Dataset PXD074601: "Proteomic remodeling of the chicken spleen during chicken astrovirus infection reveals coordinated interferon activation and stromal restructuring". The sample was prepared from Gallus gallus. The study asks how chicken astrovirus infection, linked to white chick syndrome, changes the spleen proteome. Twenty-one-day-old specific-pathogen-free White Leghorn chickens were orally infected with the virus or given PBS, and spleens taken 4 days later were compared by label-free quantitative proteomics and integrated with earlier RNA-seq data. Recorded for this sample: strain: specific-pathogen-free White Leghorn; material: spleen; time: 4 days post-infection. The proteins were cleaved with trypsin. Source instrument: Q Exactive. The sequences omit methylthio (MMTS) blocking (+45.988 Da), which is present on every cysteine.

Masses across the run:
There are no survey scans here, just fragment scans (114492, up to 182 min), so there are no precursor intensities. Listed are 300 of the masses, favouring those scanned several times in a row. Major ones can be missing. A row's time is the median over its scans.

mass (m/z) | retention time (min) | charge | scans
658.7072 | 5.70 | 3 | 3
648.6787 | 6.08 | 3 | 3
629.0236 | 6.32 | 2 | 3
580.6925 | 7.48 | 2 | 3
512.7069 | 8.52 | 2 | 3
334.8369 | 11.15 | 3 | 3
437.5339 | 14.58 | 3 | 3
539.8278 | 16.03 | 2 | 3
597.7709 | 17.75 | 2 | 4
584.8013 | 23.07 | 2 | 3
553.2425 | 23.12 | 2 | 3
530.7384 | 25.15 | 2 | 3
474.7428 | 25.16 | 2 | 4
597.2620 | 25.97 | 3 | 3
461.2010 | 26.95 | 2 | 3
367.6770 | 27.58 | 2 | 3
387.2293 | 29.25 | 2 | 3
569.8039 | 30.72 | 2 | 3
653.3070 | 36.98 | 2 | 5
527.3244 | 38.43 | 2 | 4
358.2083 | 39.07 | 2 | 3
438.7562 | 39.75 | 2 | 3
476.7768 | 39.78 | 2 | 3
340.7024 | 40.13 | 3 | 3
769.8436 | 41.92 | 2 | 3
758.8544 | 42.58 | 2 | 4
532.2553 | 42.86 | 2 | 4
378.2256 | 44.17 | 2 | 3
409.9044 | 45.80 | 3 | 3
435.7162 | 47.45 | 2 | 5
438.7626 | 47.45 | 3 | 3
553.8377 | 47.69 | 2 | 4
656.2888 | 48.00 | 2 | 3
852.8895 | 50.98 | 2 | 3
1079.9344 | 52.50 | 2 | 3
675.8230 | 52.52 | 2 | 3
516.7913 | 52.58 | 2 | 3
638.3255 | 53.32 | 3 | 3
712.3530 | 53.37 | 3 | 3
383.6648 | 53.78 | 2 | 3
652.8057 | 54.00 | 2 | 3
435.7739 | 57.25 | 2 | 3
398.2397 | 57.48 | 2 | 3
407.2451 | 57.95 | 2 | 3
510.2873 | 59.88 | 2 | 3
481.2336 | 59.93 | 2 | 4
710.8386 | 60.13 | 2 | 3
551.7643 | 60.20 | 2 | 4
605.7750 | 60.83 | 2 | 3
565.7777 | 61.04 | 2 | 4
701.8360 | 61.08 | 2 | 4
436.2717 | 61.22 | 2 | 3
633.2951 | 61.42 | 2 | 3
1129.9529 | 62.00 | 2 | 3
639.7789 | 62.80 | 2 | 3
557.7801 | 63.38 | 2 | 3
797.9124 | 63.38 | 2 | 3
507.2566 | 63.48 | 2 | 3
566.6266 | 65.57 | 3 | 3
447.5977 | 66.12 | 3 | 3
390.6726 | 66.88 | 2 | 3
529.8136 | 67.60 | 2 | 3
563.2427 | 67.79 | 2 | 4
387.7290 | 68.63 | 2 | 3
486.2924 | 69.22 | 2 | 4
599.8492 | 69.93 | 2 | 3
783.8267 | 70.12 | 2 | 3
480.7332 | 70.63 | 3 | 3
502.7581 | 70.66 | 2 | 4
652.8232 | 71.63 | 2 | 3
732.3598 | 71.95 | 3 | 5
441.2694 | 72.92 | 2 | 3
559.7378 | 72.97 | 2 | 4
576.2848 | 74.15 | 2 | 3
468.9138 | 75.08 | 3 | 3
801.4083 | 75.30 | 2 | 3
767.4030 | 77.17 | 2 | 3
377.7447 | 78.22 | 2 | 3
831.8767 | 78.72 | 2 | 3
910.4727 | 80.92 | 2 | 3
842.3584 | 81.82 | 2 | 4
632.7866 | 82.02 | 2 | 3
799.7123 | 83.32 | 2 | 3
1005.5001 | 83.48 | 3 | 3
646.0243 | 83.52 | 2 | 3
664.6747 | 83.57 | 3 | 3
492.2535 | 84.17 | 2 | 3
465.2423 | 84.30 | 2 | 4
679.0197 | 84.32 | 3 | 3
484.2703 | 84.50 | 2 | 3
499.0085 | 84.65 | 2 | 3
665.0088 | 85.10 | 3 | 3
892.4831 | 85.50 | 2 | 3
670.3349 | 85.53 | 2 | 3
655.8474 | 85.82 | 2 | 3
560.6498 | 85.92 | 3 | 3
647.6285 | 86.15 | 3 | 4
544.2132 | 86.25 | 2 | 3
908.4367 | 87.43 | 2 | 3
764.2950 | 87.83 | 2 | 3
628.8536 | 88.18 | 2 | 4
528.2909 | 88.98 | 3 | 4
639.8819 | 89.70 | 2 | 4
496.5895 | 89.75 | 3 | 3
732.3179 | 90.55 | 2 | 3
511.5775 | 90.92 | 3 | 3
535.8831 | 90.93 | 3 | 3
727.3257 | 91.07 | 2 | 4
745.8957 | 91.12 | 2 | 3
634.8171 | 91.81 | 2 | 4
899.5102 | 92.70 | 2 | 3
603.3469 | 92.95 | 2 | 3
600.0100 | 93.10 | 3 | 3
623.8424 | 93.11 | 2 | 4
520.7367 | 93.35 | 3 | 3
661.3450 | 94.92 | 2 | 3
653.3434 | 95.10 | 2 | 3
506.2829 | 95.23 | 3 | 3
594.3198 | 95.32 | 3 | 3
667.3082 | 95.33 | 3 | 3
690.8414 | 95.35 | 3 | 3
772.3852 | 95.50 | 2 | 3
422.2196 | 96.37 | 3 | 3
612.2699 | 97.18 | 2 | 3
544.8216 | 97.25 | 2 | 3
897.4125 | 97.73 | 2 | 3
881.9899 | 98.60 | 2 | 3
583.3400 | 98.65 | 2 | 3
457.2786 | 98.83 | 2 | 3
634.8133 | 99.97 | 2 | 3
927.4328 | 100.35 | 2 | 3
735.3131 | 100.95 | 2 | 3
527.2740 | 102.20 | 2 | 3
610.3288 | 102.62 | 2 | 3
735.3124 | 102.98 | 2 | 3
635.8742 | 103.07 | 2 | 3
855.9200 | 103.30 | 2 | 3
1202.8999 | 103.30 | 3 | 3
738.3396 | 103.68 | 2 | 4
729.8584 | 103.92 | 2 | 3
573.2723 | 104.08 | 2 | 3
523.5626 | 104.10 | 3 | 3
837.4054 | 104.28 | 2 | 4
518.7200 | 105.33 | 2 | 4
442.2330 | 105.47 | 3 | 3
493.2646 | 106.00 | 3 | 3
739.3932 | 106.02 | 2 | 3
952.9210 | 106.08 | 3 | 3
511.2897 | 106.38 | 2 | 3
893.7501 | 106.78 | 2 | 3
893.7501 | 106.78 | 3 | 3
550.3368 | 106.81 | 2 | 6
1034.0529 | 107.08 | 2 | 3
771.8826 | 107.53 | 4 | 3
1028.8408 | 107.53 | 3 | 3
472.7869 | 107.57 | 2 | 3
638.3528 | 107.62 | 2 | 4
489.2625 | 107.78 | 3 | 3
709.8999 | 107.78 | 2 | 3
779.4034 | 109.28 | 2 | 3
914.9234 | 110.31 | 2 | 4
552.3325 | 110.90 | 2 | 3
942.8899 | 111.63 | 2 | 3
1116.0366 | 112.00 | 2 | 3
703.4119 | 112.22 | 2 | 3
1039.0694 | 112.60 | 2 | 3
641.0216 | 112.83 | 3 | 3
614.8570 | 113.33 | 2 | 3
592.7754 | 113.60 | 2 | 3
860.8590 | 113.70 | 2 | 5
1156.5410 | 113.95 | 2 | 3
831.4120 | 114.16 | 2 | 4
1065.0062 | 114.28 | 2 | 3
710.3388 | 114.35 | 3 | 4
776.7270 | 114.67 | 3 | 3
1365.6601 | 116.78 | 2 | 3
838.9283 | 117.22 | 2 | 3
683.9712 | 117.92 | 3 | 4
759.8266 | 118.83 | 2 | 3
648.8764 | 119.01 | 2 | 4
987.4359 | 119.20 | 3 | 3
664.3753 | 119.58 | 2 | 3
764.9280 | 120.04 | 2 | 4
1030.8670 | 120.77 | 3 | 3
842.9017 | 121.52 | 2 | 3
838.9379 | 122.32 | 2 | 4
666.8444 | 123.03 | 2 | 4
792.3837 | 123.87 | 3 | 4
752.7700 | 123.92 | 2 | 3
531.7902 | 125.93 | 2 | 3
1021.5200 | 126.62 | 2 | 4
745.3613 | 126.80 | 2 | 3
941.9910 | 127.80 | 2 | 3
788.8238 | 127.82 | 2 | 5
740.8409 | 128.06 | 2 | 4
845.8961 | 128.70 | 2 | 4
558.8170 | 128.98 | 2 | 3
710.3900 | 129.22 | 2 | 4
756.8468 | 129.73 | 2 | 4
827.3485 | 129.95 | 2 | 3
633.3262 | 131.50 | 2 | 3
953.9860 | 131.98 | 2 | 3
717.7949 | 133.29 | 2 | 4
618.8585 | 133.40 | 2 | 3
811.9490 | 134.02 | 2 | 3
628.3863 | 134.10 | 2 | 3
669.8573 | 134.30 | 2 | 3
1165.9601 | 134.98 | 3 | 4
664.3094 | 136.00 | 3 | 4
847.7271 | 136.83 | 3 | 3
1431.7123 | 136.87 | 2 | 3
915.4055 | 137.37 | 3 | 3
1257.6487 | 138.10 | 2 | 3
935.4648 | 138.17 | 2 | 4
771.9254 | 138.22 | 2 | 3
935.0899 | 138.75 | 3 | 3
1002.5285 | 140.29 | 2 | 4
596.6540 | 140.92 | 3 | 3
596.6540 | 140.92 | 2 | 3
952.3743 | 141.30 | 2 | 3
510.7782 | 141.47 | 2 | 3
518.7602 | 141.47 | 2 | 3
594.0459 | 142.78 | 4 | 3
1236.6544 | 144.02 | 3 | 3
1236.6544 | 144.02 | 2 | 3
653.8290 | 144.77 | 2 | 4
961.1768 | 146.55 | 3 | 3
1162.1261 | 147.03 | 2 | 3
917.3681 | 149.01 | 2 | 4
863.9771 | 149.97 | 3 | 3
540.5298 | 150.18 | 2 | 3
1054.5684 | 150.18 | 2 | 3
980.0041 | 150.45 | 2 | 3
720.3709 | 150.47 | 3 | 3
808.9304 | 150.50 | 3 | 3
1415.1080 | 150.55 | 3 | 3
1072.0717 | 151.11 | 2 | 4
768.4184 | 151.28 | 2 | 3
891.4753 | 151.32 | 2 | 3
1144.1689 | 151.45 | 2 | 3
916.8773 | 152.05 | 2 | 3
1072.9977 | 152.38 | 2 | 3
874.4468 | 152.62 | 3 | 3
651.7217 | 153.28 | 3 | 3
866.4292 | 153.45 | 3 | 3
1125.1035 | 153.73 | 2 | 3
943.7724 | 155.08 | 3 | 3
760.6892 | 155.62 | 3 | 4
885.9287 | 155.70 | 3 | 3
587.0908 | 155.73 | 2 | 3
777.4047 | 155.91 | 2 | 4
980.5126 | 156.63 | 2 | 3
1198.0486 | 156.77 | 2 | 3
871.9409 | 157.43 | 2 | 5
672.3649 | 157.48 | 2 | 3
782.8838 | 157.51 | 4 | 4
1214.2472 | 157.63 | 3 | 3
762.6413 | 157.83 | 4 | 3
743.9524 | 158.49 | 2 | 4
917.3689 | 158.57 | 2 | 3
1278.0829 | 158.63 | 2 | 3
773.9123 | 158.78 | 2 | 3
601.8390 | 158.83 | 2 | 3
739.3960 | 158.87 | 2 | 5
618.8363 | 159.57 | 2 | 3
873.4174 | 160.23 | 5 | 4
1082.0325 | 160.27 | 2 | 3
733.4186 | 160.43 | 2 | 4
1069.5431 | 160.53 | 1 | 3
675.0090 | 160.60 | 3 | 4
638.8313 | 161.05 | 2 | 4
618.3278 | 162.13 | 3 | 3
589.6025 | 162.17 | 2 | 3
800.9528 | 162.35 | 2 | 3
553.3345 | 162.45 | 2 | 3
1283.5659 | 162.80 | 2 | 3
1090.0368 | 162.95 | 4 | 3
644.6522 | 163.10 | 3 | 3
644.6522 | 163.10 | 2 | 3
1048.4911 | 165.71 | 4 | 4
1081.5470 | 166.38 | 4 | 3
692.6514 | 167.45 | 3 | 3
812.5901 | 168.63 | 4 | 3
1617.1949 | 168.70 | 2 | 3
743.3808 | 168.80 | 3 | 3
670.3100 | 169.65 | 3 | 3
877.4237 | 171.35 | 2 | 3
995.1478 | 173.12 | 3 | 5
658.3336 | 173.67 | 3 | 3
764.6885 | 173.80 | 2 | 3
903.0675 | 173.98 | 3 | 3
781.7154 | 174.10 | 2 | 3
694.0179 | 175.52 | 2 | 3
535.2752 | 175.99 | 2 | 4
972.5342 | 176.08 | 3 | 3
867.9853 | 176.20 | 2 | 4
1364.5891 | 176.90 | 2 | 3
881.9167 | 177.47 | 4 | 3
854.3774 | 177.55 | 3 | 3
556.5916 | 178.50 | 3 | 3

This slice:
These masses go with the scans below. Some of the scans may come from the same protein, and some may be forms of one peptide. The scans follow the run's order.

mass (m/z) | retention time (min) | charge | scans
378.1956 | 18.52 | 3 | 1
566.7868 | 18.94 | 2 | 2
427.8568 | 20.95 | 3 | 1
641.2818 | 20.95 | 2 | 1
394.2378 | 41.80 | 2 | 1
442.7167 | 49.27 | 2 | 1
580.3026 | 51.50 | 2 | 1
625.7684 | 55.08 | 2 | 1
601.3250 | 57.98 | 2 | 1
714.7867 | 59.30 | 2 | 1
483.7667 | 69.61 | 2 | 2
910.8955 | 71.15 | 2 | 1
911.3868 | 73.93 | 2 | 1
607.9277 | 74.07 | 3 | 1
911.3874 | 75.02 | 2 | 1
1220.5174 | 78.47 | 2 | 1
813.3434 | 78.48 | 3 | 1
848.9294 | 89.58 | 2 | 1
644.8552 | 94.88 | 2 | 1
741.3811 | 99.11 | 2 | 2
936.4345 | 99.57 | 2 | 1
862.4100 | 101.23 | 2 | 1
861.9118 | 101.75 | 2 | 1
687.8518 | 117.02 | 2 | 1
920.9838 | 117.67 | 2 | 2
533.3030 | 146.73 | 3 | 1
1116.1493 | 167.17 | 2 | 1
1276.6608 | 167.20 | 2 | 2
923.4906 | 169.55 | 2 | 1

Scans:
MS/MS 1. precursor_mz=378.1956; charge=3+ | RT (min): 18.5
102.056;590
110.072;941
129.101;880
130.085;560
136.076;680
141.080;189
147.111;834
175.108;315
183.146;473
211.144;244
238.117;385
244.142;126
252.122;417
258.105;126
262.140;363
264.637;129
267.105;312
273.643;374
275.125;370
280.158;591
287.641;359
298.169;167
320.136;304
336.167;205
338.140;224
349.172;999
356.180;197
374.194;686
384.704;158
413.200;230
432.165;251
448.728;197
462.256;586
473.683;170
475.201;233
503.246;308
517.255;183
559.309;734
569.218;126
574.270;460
Peptide call: VHHEAPLSDK
Reliability: firm, 99%
Protein: Calumenin (LOC107050717, A0A8V0X800)
Labelled peaks: 147.111 y1 | 262.140 y2 | 349.172 y3 | 462.256 y4 | 559.309 y5 | 280.158 y5²⁺ | 448.728 y8²⁺ | 517.255 y9²⁺ | 374.194 b3 | 252.122 b4²⁺ | 574.270 b5 | 287.641 b5²⁺ | 336.167 b6²⁺ | 129.101 y1-H2O | 130.085 y1-NH3 | 356.180 b3-H2O | 211.144 internal PL | 275.125 internal HH | 413.200 internal PLSD | 475.201 internal HHEA | 102.056 immonium E | 110.072 immonium H

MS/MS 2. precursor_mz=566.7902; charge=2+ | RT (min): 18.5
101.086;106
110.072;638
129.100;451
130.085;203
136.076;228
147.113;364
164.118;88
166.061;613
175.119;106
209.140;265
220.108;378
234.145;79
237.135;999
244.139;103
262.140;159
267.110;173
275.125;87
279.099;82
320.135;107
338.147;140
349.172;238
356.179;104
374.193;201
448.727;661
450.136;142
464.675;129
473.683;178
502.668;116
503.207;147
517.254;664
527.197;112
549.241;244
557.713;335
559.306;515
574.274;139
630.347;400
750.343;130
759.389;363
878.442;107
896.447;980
The same neutral mass as scan 1, at another charge and at about the same time. Shared peaks include scan 1's b3, b5, y1, y2, y3, y5, y8²⁺ and y9²⁺.
Peptide call: VHHEAPLSDK
Reliability: firm, 99%
Protein: Calumenin (LOC107050717, A0A8V0X800)
Labelled peaks: 147.113 y1 | 262.140 y2 | 349.172 y3 | 559.306 y5 | 630.347 y6 | 759.389 y7 | 896.447 y8 | 448.727 y8²⁺ | 517.254 y9²⁺ | 237.135 b2 | 374.193 b3 | 574.274 b5 | 130.085 y1-NH3 | 878.442 y8-H2O | 356.179 b3-H2O | 209.140 a2 | 267.110 internal HE | 275.125 internal HH | 320.135 internal HEA-H2O | 338.147 internal HEA | 110.072 immonium H

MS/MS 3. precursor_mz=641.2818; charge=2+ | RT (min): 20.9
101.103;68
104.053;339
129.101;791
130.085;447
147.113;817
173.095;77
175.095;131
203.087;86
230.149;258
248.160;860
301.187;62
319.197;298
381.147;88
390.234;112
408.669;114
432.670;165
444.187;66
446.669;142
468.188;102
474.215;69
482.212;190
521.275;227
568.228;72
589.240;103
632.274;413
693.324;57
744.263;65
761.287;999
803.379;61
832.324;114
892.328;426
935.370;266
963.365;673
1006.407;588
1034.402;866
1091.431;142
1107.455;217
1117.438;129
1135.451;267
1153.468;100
Peptide call: MADRDGDMAATK
Reliability: firm, 99%
Protein: Calumenin (LOC107050717, A0A8V0X800)
Labelled peaks: 147.113 y1 | 248.160 y2 | 319.197 y3 | 390.234 y4 | 521.275 y5 | 693.324 y7 | 203.087 b2 | 474.215 b4 | 589.240 b5 | 761.287 b7 | 381.147 b7²⁺ | 892.328 b8 | 446.669 b8²⁺ | 963.365 b9 | 1034.402 b10 | 1135.451 b11 | 568.228 b11²⁺ | 129.101 y1-H2O | 130.085 y1-NH3 | 230.149 y2-H2O | 301.187 y3-H2O | 744.263 b7-NH3 | 1117.438 b11-H2O | 935.370 a9 | 1006.407 a10 | 1107.455 a11 | 632.274 precursor-H2O²⁺ | 104.053 immonium M

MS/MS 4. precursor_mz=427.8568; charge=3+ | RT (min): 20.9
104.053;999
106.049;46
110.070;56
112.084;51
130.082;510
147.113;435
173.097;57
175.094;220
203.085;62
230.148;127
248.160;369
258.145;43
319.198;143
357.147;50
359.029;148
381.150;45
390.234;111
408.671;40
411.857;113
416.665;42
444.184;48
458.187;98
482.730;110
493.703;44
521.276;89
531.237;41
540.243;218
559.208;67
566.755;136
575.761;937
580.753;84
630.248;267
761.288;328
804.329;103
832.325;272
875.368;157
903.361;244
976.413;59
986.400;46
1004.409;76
The same neutral mass as scan 3, in a different charge state and at about the same time. The peaks in common include that scan's b2, b7, b7²⁺, y1, y2, y3, y4 and y5.
Peptide call: MADRDGDMAATK
Reliability: firm, 99%
Protein: Calumenin (LOC107050717, A0A8V0X800)
Labelled peaks: 147.113 y1 | 248.160 y2 | 319.198 y3 | 390.234 y4 | 521.276 y5 | 482.730 y9²⁺ | 540.243 y10²⁺ | 575.761 y11²⁺ | 203.085 b2 | 761.288 b7 | 381.150 b7²⁺ | 230.148 y2-H2O | 531.237 y10-H2O²⁺ | 566.755 y11-H2O²⁺ | 444.184 internal DRDG | 104.053 immonium M

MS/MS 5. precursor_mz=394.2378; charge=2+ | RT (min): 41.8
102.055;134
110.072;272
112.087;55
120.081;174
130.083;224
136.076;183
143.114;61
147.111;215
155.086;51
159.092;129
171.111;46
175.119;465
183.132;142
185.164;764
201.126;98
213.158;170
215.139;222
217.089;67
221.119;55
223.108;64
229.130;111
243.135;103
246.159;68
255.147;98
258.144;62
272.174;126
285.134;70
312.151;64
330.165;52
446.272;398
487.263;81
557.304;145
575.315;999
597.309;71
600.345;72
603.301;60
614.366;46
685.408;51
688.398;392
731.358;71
Peptide call: VLESLAR
Reliability: good, 90%
Protein: CDGSH iron-sulfur domain-containing protein 2 (CISD2, A0A8V0YYM2)
Labelled peaks: 175.119 y1 | 246.159 y2 | 446.272 y4 | 575.315 y5 | 688.398 y6 | 213.158 b2 | 229.130 y2-NH3 | 557.304 y5-H2O | 185.164 a2 | 201.126 internal SL | 215.139 internal LE-CO | 243.135 internal LE | 330.165 internal LES | 102.055 immonium E | 112.087 immonium R-NH3

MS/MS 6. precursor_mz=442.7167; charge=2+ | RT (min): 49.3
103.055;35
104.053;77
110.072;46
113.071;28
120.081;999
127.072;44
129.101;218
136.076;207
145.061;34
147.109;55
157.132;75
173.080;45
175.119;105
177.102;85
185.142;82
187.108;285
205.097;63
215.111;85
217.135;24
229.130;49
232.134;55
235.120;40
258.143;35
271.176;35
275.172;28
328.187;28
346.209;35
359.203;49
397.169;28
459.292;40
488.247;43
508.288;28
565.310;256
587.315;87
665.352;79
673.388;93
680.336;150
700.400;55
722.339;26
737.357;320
Peptide call: FGDGGYIR
Reliability: firm, 99%
Protein: Cathepsin S (CTSS, A0A8V1AFH0)
Labelled peaks: 175.119 y1 | 508.288 y4 | 565.310 y5 | 680.336 y6 | 737.357 y7 | 205.097 b2 | 271.176 y2-NH3 | 177.102 a2 | 120.081 immonium F | 136.076 immonium Y

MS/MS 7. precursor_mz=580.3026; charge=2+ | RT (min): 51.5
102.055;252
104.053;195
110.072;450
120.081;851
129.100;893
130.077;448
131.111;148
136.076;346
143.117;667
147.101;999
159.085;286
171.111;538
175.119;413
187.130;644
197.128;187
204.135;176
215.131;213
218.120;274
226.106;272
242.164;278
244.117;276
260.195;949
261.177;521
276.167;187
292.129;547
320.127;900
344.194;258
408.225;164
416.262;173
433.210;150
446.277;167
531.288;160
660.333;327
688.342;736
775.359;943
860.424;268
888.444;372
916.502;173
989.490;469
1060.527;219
Peptide call: VATLDEDQIR
Reliability: firm, 99%
Protein: Stabilin 2 (STAB2, A0A8V0Y523)
Labelled peaks: 175.119 y1 | 416.262 y3 | 531.288 y4 | 660.333 y5 | 775.359 y6 | 888.444 y7 | 989.490 y8 | 1060.527 y9 | 171.111 b2 | 143.117 a2 | 102.055 immonium E

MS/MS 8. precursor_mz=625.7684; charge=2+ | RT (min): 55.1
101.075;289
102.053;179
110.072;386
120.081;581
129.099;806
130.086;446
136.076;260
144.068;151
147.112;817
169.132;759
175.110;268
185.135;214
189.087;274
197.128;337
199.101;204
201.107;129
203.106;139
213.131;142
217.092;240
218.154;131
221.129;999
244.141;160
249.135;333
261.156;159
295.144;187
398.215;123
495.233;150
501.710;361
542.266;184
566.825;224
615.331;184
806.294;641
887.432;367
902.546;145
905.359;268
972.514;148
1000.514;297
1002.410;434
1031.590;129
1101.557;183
Peptide call: TFPVCDGSHNK
Reliability: firm, 99%
Protein: CDGSH iron-sulfur domain-containing protein 2 (CISD2, A0A8V0YYM2)
Labelled peaks: 147.112 y1 | 261.156 y2 | 398.215 y3 | 542.266 y5 | 806.294 y7 | 905.359 y8 | 1002.410 y9 | 501.710 y9²⁺ | 130.086 y1-NH3 | 221.129 a2 | 169.132 internal PV-CO | 197.128 internal PV | 110.072 immonium H | 120.081 immonium F

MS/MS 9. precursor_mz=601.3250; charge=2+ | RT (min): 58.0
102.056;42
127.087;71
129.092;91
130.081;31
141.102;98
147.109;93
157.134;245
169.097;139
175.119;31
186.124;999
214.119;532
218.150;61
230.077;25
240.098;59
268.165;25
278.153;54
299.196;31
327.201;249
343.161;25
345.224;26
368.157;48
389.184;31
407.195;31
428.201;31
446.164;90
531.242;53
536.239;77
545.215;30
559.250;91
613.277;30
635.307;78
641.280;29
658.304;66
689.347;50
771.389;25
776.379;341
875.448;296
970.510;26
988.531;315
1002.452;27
Peptide call: NVLVSEDNIAK
Reliability: firm, 99%
Protein: Tyrosine-protein kinase CSK (CSK, P41239)
Labelled peaks: 218.150 y2 | 689.347 y6 | 776.379 y7 | 875.448 y8 | 988.531 y9 | 214.119 b2 | 327.201 b3 | 186.124 a2 | 230.077 internal DN | 343.161 internal DNI | 102.056 immonium E

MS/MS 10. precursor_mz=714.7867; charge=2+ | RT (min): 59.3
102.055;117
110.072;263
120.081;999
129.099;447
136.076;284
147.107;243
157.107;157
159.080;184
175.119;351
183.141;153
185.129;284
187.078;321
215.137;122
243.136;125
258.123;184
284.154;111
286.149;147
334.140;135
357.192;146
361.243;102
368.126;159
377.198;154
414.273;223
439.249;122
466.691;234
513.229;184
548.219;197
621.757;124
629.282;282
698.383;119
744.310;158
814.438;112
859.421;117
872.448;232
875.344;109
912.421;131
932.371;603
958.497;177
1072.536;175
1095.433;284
Peptide call: GEFYGMDHDMAR
Reliability: firm, 99%
Protein: All-trans-retinol 13,14-reductase (RETSAT, A0A8V0ZCJ6)
Labelled peaks: 175.119 y1 | 377.198 y3 | 629.282 y5 | 744.310 y6 | 875.344 y7 | 932.371 y8 | 466.691 y8²⁺ | 1095.433 y9 | 548.219 y9²⁺ | 621.757 y10²⁺ | 334.140 b3 | 157.107 y1-H2O | 102.055 immonium E | 110.072 immonium H | 120.081 immonium F | 136.076 immonium Y

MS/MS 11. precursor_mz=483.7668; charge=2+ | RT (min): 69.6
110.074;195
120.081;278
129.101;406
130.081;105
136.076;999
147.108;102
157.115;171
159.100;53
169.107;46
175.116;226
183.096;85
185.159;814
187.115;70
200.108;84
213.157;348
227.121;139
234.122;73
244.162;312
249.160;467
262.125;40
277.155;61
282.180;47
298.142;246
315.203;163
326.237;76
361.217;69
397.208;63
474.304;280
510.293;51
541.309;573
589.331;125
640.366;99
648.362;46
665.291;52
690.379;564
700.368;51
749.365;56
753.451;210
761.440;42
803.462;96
Peptide call: YLTDLSVR
Reliability: firm, 99%
Protein: Stabilin 2 (STAB2, A0A8V0Y523)
Labelled peaks: 361.217 y3 | 474.304 y4 | 589.331 y5 | 690.379 y6 | 803.462 y7 | 277.155 b2 | 249.160 a2 | 136.076 immonium Y

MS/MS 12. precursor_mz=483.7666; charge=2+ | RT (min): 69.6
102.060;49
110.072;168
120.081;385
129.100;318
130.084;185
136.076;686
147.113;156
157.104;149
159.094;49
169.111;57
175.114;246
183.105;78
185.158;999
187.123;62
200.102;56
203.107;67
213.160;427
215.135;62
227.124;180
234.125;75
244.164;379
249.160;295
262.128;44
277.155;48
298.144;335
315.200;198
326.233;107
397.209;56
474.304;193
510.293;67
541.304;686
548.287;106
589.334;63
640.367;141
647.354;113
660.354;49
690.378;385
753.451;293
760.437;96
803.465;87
The same precursor as scan 11 and at about the same time. The peaks in common include that scan's b2, y4, y5, y6 and y7.
Peptide call: YLTDLSVR
Reliability: firm, 98%
Protein: Stabilin 2 (STAB2, A0A8V0Y523)
Labelled peaks: 474.304 y4 | 589.334 y5 | 690.378 y6 | 803.465 y7 | 277.155 b2 | 249.160 a2 | 136.076 immonium Y

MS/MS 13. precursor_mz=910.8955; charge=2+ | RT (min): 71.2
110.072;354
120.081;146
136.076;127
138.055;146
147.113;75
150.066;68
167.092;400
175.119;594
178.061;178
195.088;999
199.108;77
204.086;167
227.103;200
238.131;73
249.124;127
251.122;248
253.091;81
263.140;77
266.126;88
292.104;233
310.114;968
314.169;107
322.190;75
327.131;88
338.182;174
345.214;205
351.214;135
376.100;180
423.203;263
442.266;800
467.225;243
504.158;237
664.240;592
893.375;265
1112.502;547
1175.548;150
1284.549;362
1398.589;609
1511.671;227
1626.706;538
Peptide call: GHDLNGDGTVSWDEYR
Reliability: firm, 99%
Protein: Calumenin (LOC107050717, A0A8V0X800)
Labelled peaks: 175.119 y1 | 338.182 y2 | 467.225 y3 | 1112.502 y9 | 1284.549 y11 | 1398.589 y12 | 1511.671 y13 | 1626.706 y14 | 195.088 b2 | 310.114 b3 | 423.203 b4 | 292.104 b3-H2O | 167.092 a2 | 253.091 internal HD | 110.072 immonium H | 136.076 immonium Y

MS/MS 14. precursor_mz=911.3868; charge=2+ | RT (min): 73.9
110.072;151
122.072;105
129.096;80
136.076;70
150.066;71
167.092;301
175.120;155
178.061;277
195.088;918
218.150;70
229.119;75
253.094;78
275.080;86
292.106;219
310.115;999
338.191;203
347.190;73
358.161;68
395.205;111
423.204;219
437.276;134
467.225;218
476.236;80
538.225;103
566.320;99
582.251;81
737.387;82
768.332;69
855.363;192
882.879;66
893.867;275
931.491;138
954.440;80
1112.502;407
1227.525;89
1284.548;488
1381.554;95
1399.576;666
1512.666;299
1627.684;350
Relative to scan 13, this peptide measures about 0.98 Da heavier. Recurring here: that scan's b2, b3, b4, y1, y3, y9 and y11. Moved by the same mass: scan 13's y12 to 1399.576, y13 to 1512.666, y14 to 1627.684.
Peptide call: GHDLN[Deamidated]GDGTVSWDEYR
Reliability: firm, 99%
Protein: Calumenin (LOC107050717, A0A8V0X800)
Labelled peaks: 175.120 y1 | 467.225 y3 | 582.251 y4 | 768.332 y5 | 855.363 y6 | 954.440 y7 | 1112.502 y9 | 1227.525 y10 | 1284.548 y11 | 1399.576 y12 | 1512.666 y13 | 1627.684 y14 | 882.879 y15²⁺ | 195.088 b2 | 310.115 b3 | 423.204 b4 | 538.225 b5 | 1381.554 y12-H2O | 292.106 b3-H2O | 167.092 a2 | 395.205 a4 | 229.119 internal DL | 253.094 internal HD | 110.072 immonium H | 136.076 immonium Y

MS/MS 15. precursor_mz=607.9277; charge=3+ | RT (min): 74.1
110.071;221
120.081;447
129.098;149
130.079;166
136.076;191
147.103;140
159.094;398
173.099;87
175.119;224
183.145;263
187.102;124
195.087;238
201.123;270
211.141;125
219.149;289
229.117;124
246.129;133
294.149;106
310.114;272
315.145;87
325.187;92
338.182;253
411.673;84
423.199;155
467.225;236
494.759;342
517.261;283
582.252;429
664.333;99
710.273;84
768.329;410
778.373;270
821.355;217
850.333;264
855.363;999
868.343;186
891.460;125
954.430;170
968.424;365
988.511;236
The same neutral mass as scan 14, in a different charge state and at about the same time. The peaks in common include that scan's b3, b4, y1, y3, y4, y5, y6 and y7.
Peptide call: GHDLN[Deamidated]GDGTVSWDEYR
Reliability: good, 95%
Protein: Calumenin (LOC107050717, A0A8V0X800)
Labelled peaks: 175.119 y1 | 338.182 y2 | 467.225 y3 | 582.252 y4 | 768.329 y5 | 855.363 y6 | 954.430 y7 | 195.087 b2 | 310.114 b3 | 423.199 b4 | 710.273 b7 | 868.343 b9 | 850.333 b9-H2O | 201.123 internal TV | 229.117 internal DL | 110.071 immonium H | 136.076 immonium Y | 159.094 immonium W

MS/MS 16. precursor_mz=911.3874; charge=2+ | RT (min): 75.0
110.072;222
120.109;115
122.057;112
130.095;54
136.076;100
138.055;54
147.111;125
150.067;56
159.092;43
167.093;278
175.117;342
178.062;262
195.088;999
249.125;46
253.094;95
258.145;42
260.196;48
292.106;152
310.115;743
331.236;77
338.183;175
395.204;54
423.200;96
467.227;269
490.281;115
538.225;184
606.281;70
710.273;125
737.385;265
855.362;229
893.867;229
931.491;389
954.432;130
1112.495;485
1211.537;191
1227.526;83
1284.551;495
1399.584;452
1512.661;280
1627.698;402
Same neutral mass as scan 15, at another charge. Shared peaks include scan 15's b3, b4, b7, y1, y2, y3, y6 and y7.
Peptide call: GHDLN[Deamidated]GDGTVSWDEYR
Reliability: firm, 99%
Protein: Calumenin (LOC107050717, A0A8V0X800)
Labelled peaks: 175.117 y1 | 338.183 y2 | 467.227 y3 | 855.362 y6 | 954.432 y7 | 1112.495 y9 | 1227.526 y10 | 1284.551 y11 | 1399.584 y12 | 1512.661 y13 | 1627.698 y14 | 195.088 b2 | 310.115 b3 | 423.200 b4 | 538.225 b5 | 710.273 b7 | 292.106 b3-H2O | 167.093 a2 | 395.204 a4 | 253.094 internal HD | 258.145 internal GTV | 110.072 immonium H | 136.076 immonium Y | 159.092 immonium W

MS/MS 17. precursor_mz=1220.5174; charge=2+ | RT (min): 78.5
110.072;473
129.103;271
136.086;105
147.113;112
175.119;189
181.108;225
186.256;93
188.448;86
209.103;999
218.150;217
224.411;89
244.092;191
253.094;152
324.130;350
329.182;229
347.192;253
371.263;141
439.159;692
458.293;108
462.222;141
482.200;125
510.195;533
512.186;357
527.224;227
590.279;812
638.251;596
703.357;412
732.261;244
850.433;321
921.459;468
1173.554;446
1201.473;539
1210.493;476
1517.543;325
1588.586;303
Peptide call: AHDDAQSFDYDHDAFLGADEAK selected as M+2
Reliability: firm, 99%
Protein: Calumenin (LOC107050717, A0A8V0X800)
Labelled peaks: 147.113 y1 | 218.150 y2 | 347.192 y3 | 462.222 y4 | 590.279 y6 | 703.357 y7 | 850.433 y8 | 921.459 y9 | 1173.554 y11 | 209.103 b2 | 324.130 b3 | 439.159 b4 | 510.195 b5 | 638.251 b6 | 1517.543 b13 | 1588.586 b14 | 129.103 y1-H2O | 329.182 y3-H2O | 181.108 a2 | 482.200 a5 | 1210.493 precursor-H2O²⁺ | 244.092 internal GAD | 253.094 internal HD | 110.072 immonium H

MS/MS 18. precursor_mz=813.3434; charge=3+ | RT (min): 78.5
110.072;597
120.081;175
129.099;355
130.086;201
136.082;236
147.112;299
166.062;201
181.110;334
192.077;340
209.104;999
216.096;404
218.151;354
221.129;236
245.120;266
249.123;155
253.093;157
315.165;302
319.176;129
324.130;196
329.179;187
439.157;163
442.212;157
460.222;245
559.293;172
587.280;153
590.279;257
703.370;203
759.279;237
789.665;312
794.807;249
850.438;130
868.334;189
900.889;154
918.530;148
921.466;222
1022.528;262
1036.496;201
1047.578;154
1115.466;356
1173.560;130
Peptide call: AHDDAQSFDYDHDAFLGADEAK
Reliability: firm, 99%
Protein: Calumenin (LOC107050717, A0A8V0X800)
Labelled peaks: 147.112 y1 | 218.151 y2 | 590.279 y6 | 703.370 y7 | 850.438 y8 | 921.466 y9 | 1036.496 y10 | 1173.560 y11 | 587.280 y11²⁺ | 900.889 y16²⁺ | 1115.466 y20²⁺ | 789.665 y21³⁺ | 209.104 b2 | 324.130 b3 | 439.157 b4 | 759.279 b13²⁺ | 794.807 b14²⁺ | 868.334 b15²⁺ | 130.086 y1-NH3 | 329.179 y3-H2O | 181.110 a2 | 216.096 internal QS | 253.093 internal HD | 110.072 immonium H | 120.081 immonium F

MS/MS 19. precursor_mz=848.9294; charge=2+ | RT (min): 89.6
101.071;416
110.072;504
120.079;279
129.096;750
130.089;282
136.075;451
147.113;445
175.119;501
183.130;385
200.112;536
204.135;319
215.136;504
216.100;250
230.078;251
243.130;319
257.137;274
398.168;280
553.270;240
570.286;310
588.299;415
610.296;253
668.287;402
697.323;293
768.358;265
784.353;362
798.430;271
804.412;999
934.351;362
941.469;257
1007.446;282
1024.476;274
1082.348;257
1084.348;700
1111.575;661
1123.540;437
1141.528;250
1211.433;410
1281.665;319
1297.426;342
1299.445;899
Peptide call: GSEAAAVGLHPGQCILK
Reliability: good, 90%
Protein: Phosphatidylinositol-3,4,5-trisphosphate dependent Rac exchange factor 1 (PREX1, A0A8V0ZX63)
Labelled peaks: 147.113 y1 | 804.412 y7 | 941.469 y8 | 1111.575 y10 | 588.299 b13²⁺ | 130.089 y1-NH3 | 398.168 b5-H2O | 101.071 immonium Q | 110.072 immonium H

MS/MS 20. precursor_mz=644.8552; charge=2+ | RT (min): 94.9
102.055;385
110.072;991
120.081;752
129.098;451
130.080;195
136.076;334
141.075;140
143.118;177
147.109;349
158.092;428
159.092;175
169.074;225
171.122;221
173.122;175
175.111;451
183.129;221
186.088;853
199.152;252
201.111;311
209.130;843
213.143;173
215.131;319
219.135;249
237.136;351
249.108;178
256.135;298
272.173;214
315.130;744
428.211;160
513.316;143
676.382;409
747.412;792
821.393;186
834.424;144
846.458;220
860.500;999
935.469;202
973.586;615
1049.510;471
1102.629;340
Peptide call: NAEILAYQLPR selected as M+1
Reliability: firm, 99%
Protein: Stabilin 2 (STAB2, A0A8V0Y523)
Labelled peaks: 272.173 y2 | 513.316 y4 | 676.382 y5 | 747.412 y6 | 860.500 y7 | 973.586 y8 | 1102.629 y9 | 186.088 b2 | 315.130 b3 | 428.211 b4 | 158.092 a2 | 102.055 immonium E | 136.076 immonium Y

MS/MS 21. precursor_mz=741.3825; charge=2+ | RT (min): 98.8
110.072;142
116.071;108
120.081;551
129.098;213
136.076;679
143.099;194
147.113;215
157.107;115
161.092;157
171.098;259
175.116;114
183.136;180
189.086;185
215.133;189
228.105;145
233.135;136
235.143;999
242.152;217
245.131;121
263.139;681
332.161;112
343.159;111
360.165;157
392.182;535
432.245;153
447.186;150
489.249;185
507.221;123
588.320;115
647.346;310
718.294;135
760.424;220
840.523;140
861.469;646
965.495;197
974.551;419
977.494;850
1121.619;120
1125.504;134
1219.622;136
Peptide call: STGNFLTLSQAVDK selected as M+1
Reliability: good, 85%
Labelled peaks: 147.113 y1 | 432.245 y4 | 760.424 y7 | 861.469 y8 | 974.551 y9 | 1121.619 y10 | 189.086 b2 | 507.221 b5 | 1219.622 b12 | 161.092 a2 | 120.081 immonium F

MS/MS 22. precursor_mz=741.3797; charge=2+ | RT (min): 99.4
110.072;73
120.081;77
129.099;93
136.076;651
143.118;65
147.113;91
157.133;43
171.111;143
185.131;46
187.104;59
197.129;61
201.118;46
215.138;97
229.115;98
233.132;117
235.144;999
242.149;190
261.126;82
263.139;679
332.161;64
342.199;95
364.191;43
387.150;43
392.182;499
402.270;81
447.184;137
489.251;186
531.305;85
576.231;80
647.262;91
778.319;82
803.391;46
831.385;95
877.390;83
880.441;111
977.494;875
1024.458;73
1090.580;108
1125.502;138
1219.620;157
Peptide call: YVELPYADEAALK
Reliability: firm, 99%
Protein: Cathepsin S (CTSS, A0A8V1AFH0)
Labelled peaks: 147.113 y1 | 402.270 y4 | 880.441 y8 | 977.494 y9 | 489.251 y9²⁺ | 1090.580 y10 | 1219.620 y11 | 263.139 b2 | 392.182 b3 | 235.144 a2 | 364.191 a3 | 332.161 internal PYA | 387.150 internal ADEA | 447.184 internal PYAD | 576.231 internal PYADE | 136.076 immonium Y

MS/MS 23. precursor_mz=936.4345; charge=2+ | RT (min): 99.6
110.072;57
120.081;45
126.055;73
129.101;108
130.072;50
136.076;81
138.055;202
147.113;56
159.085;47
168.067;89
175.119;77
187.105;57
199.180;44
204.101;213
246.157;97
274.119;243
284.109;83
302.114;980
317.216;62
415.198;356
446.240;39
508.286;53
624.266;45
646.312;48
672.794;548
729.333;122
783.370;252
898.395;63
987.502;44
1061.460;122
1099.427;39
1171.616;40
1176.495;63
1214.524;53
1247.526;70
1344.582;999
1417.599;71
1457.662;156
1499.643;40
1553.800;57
Peptide call: DWILPADYDHAEAEAR
Reliability: firm, 99%
Protein: Calumenin (LOC107050717, A0A8V0X800)
Labelled peaks: 175.119 y1 | 246.157 y2 | 446.240 y4 | 646.312 y6 | 783.370 y7 | 898.395 y8 | 1061.460 y9 | 1176.495 y10 | 1247.526 y11 | 624.266 y11²⁺ | 1344.582 y12 | 672.794 y12²⁺ | 1457.662 y13 | 729.333 y13²⁺ | 302.114 b2 | 415.198 b3 | 274.119 a2 | 110.072 immonium H | 136.076 immonium Y

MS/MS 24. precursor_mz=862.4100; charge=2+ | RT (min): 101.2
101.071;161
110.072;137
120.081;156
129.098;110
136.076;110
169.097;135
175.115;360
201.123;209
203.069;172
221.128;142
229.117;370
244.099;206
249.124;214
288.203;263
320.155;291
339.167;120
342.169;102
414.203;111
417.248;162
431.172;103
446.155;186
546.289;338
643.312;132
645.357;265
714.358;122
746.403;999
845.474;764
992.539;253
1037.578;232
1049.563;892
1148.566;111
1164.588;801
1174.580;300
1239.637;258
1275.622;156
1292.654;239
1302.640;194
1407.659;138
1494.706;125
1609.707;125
Peptide call: IDSDQDGFVTVEELR selected as M+1
Reliability: firm, 99%
Protein: Calumenin (LOC107050717, A0A8V0X800)
Labelled peaks: 288.203 y2 | 417.248 y3 | 546.289 y4 | 645.357 y5 | 746.403 y6 | 845.474 y7 | 992.539 y8 | 1049.563 y9 | 1164.588 y10 | 1292.654 y11 | 1407.659 y12 | 1494.706 y13 | 229.117 b2 | 431.172 b4 | 1275.622 y11-NH3 | 201.123 a2 | 446.155 internal DSDQ | 101.071 immonium Q | 120.081 immonium F

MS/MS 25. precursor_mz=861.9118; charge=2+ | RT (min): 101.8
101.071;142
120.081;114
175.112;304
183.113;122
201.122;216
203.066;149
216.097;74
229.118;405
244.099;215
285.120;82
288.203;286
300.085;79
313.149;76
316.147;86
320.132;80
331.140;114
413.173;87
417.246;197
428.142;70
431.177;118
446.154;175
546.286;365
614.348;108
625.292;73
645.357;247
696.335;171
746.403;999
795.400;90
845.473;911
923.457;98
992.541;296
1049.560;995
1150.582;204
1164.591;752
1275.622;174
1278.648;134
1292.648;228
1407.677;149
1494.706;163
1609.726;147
Peptide call: IDSDQDGFVTVEELR
Reliability: firm, 99%
Protein: Calumenin (LOC107050717, A0A8V0X800)
Labelled peaks: 288.203 y2 | 417.246 y3 | 546.286 y4 | 645.357 y5 | 746.403 y6 | 845.473 y7 | 992.541 y8 | 1049.560 y9 | 1164.591 y10 | 1292.648 y11 | 1407.677 y12 | 1494.706 y13 | 1609.726 y14 | 229.118 b2 | 316.147 b3 | 431.177 b4 | 1275.622 y11-NH3 | 201.122 a2 | 203.066 internal DS | 446.154 internal DSDQ | 101.071 immonium Q | 120.081 immonium F

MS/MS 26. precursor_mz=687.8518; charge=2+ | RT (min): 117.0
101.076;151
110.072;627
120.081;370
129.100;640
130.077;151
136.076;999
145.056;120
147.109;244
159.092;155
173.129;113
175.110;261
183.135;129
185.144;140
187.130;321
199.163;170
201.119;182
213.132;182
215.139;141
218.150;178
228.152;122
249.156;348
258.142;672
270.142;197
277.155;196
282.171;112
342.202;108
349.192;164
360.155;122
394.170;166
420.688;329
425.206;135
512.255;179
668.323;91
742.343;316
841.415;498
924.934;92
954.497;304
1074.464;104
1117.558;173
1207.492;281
Peptide call: SGLYIVTEYMAK
Reliability: firm, 99%
Protein: Tyrosine-protein kinase CSK (CSK, P41239)
Labelled peaks: 218.150 y2 | 349.192 y3 | 512.255 y4 | 742.343 y6 | 841.415 y7 | 954.497 y8 | 1117.558 y9 | 258.142 b3 | 136.076 immonium Y

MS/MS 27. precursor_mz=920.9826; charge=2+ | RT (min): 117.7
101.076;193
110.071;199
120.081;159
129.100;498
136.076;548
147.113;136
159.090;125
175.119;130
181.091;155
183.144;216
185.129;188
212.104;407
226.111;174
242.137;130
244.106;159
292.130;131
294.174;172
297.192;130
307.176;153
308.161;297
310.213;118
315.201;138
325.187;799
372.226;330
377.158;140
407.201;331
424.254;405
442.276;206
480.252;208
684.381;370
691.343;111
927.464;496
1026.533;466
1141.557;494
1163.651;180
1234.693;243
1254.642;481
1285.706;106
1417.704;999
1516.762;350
Peptide call: NPLVYLDVGADNQPLGR
Reliability: firm, 99%
Protein: Peptidyl-prolyl cis-trans isomerase (RCJMB04_1o7, Q5ZMJ0)
Labelled peaks: 175.119 y1 | 442.276 y4 | 684.381 y6 | 927.464 y9 | 1026.533 y10 | 1141.557 y11 | 1254.642 y12 | 1417.704 y13 | 1516.762 y14 | 212.104 b2 | 325.187 b3 | 424.254 b4 | 307.176 b3-H2O | 308.161 b3-NH3 | 297.192 a3 | 310.213 internal PLV | 136.076 immonium Y

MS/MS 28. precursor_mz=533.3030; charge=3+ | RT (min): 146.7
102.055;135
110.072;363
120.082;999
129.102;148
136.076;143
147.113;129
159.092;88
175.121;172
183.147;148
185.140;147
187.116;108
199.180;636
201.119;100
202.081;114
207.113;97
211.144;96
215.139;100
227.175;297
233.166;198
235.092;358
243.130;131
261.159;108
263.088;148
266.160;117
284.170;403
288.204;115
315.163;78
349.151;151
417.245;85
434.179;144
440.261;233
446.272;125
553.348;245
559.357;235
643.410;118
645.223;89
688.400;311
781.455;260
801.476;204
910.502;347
Peptide call: ILFSNIEDILGVHK
Reliability: firm, 99%
Protein: Phosphatidylinositol-3,4,5-trisphosphate dependent Rac exchange factor 1 (PREX1, A0A8V0ZX63)
Labelled peaks: 147.113 y1 | 284.170 y2 | 440.261 y4 | 553.348 y5 | 781.455 y7 | 910.502 y8 | 227.175 b2 | 688.400 b6 | 129.102 y1-H2O | 266.160 y2-H2O | 199.180 a2 | 202.081 internal SN | 233.166 internal LF-CO | 261.159 internal LF | 315.163 internal SNI | 349.151 internal FSN | 102.055 immonium E | 110.072 immonium H | 120.082 immonium F

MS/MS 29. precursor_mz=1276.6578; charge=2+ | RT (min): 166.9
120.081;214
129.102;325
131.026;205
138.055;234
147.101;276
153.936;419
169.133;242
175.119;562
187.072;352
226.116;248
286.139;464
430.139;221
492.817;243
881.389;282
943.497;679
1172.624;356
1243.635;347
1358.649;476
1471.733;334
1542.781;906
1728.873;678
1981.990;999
Peptide call: DAVAN[Deamidated]VGPVSVAIDATQPTFFLYR
Reliability: tentative, 50%
Alternatives: DAVANVGPVSVAIDATQPTFFLYR selected as M+1 [speculative, 35%]
Protein: Cathepsin S (CTSS, A0A8V1AFH0)
Labelled peaks under the best match: 175.119 y1 | 943.497 y7 | 1172.624 y9 | 1243.635 y10 | 1358.649 y11 | 1471.733 y12 | 1542.781 y13 | 1728.873 y15 | 1981.990 y18 | 187.072 b2 | 286.139 b3 | 226.116 internal QP | 120.081 immonium F

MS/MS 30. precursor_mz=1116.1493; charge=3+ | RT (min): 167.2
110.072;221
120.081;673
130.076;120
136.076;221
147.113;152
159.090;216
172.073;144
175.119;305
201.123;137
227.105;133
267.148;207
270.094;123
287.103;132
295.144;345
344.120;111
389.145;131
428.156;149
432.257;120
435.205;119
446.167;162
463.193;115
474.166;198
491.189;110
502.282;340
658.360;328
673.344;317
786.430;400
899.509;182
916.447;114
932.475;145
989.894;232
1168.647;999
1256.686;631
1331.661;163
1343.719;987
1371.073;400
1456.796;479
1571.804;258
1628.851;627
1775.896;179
Peptide call: NGDGFIDLEEYIGDMYSHDGEAEEPEWVK selected as M+2
Reliability: good, 90%
Protein: Calumenin (LOC107050717, A0A8V0X800)
Labelled peaks: 147.113 y1 | 432.257 y3 | 658.360 y5 | 916.447 y7 | 989.894 y17²⁺ | 1371.073 y23²⁺ | 172.073 b2 | 287.103 b3 | 344.120 b4 | 491.189 b5 | 474.166 b5-NH3 | 463.193 a5 | 110.072 immonium H | 120.081 immonium F | 136.076 immonium Y | 159.090 immonium W

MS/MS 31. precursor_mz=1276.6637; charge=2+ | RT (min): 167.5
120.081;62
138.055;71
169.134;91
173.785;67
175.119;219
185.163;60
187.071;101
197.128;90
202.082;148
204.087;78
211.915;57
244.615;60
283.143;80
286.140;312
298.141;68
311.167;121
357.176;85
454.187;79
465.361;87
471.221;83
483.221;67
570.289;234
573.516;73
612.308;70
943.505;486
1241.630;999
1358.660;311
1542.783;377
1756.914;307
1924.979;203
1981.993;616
Peptide call: DAVANVGPVSVAIDATQPTFFLYR selected as M+1
Reliability: good, 90%
Protein: Cathepsin S (CTSS, A0A8V1AFH0)
Labelled peaks: 175.119 y1 | 943.505 y7 | 1358.660 y11 | 1542.783 y13 | 187.071 b2 | 286.140 b3 | 357.176 b4 | 471.221 b5 | 570.289 b6 | 454.187 b5-NH3 | 169.134 internal PV-CO | 197.128 internal PV | 120.081 immonium F

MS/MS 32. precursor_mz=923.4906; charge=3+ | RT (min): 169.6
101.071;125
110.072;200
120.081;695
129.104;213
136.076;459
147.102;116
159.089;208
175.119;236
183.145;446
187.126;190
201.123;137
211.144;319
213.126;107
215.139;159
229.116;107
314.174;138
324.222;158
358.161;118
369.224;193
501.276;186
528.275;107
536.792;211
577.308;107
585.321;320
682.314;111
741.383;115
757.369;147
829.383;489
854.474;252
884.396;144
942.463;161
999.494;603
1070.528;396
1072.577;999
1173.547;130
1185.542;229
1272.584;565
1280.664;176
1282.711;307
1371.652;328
Peptide call: KGQDVVNIFAPIIVSDAGIFNTYER selected as M+2
Reliability: firm, 99%
Protein: All-trans-retinol 13,14-reductase (RETSAT, A0A8V0ZCJ6)
Labelled peaks: 175.119 y1 | 682.314 y5 | 829.383 y6 | 942.463 y7 | 999.494 y8 | 1070.528 y9 | 1185.542 y10 | 1272.584 y11 | 1371.652 y12 | 528.275 b5 | 314.174 b6²⁺ | 741.383 b7 | 854.474 b8 | 501.276 b9²⁺ | 1072.577 b10 | 536.792 b10²⁺ | 585.321 b11²⁺ | 1282.711 b12 | 211.144 internal PI | 101.071 immonium Q | 120.081 immonium F | 136.076 immonium Y

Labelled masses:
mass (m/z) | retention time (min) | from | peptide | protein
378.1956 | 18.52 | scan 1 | VHHEAPLSDK | Calumenin (A0A8V0X800)
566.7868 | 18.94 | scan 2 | VHHEAPLSDK | Calumenin (A0A8V0X800)
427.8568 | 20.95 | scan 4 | MADRDGDMAATK | Calumenin (A0A8V0X800)
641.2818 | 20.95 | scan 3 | MADRDGDMAATK | Calumenin (A0A8V0X800)
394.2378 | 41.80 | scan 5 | VLESLAR | CISD2
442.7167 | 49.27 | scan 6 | FGDGGYIR | CTSS
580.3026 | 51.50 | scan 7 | VATLDEDQIR | STAB2
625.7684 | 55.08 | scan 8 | TFPVCDGSHNK | CISD2
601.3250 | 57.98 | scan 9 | NVLVSEDNIAK | CSK
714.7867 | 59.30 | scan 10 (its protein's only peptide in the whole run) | GEFYGMDHDMAR | RETSAT (rests on one peptide)
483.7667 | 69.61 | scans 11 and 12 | YLTDLSVR | STAB2
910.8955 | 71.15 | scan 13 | GHDLNGDGTVSWDEYR | Calumenin (A0A8V0X800)
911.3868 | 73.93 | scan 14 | GHDLN[Deamidated]GDGTVSWDEYR | Calumenin (A0A8V0X800)
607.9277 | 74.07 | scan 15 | GHDLN[Deamidated]GDGTVSWDEYR | Calumenin (A0A8V0X800)
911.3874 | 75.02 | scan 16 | GHDLN[Deamidated]GDGTVSWDEYR | Calumenin (A0A8V0X800)
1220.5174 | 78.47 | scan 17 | AHDDAQSFDYDHDAFLGADEAK selected as M+2 | Calumenin (A0A8V0X800)
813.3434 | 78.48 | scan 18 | AHDDAQSFDYDHDAFLGADEAK | Calumenin (A0A8V0X800)
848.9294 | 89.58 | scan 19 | GSEAAAVGLHPGQCILK | PREX1
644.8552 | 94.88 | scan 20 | NAEILAYQLPR selected as M+1 | STAB2
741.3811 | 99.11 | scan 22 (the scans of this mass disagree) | YVELPYADEAALK | CTSS
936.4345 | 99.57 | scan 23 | DWILPADYDHAEAEAR | Calumenin (A0A8V0X800)
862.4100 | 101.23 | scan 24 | IDSDQDGFVTVEELR selected as M+1 | Calumenin (A0A8V0X800)
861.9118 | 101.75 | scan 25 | IDSDQDGFVTVEELR | Calumenin (A0A8V0X800)
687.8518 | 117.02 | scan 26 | SGLYIVTEYMAK | CSK
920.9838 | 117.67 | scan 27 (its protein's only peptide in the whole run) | NPLVYLDVGADNQPLGR | Peptidyl-prolyl cis-trans isomerase (Q5ZMJ0) (rests on one peptide)
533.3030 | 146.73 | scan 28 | ILFSNIEDILGVHK | PREX1
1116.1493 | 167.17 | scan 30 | NGDGFIDLEEYIGDMYSHDGEAEEPEWVK selected as M+2 | Calumenin (A0A8V0X800)
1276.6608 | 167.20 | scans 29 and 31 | DAVANVGPVSVAIDATQPTFFLYR selected as M+1 | CTSS
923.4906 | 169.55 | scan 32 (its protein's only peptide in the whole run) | KGQDVVNIFAPIIVSDAGIFNTYER selected as M+2 | RETSAT (rests on one peptide)

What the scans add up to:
- Scans 1, 2, 3, 4, 13, 14, 15, 16, 17, 18, 23, 24, 25 and 30: 7 peptides of Calumenin (LOC107050717, A0A8V0X800). These scans cover residues 28-59, 80-94, 115-130, 162-173, 203-231 and 256-271 of its 322 residues.
- Scans 5 and 8: 2 peptides of CDGSH iron-sulfur domain-containing protein 2 (CISD2, A0A8V0YYM2). These scans cover residues 2-8 and 105-115 of its 137 residues.
- Scans 6, 22, 29 and 31: 3 peptides of Cathepsin S (CTSS, A0A8V1AFH0). These scans cover residues 429-465 and 506-513 of its 533 residues.
- Scans 7, 11, 12 and 20: 3 peptides of Stabilin 2 (STAB2, A0A8V0Y523). These scans cover residues 1189-1198, 1812-1822 and 2340-2347 of its 2550 residues.
- Scans 9 and 26: 2 peptides of Tyrosine-protein kinase CSK (CSK, P41239). These scans cover residues 260-271 and 319-329 of its 450 residues.
- Scans 10 and 32: 2 peptides of All-trans-retinol 13,14-reductase (RETSAT, A0A8V0ZCJ6). These scans cover residues 361-385 and 555-566 of its 635 residues.
- Scans 19 and 28: 2 peptides of Phosphatidylinositol-3,4,5-trisphosphate dependent Rac exchange factor 1 (PREX1, A0A8V0ZX63). These scans cover residues 80-93 and 718-734 of its 1656 residues.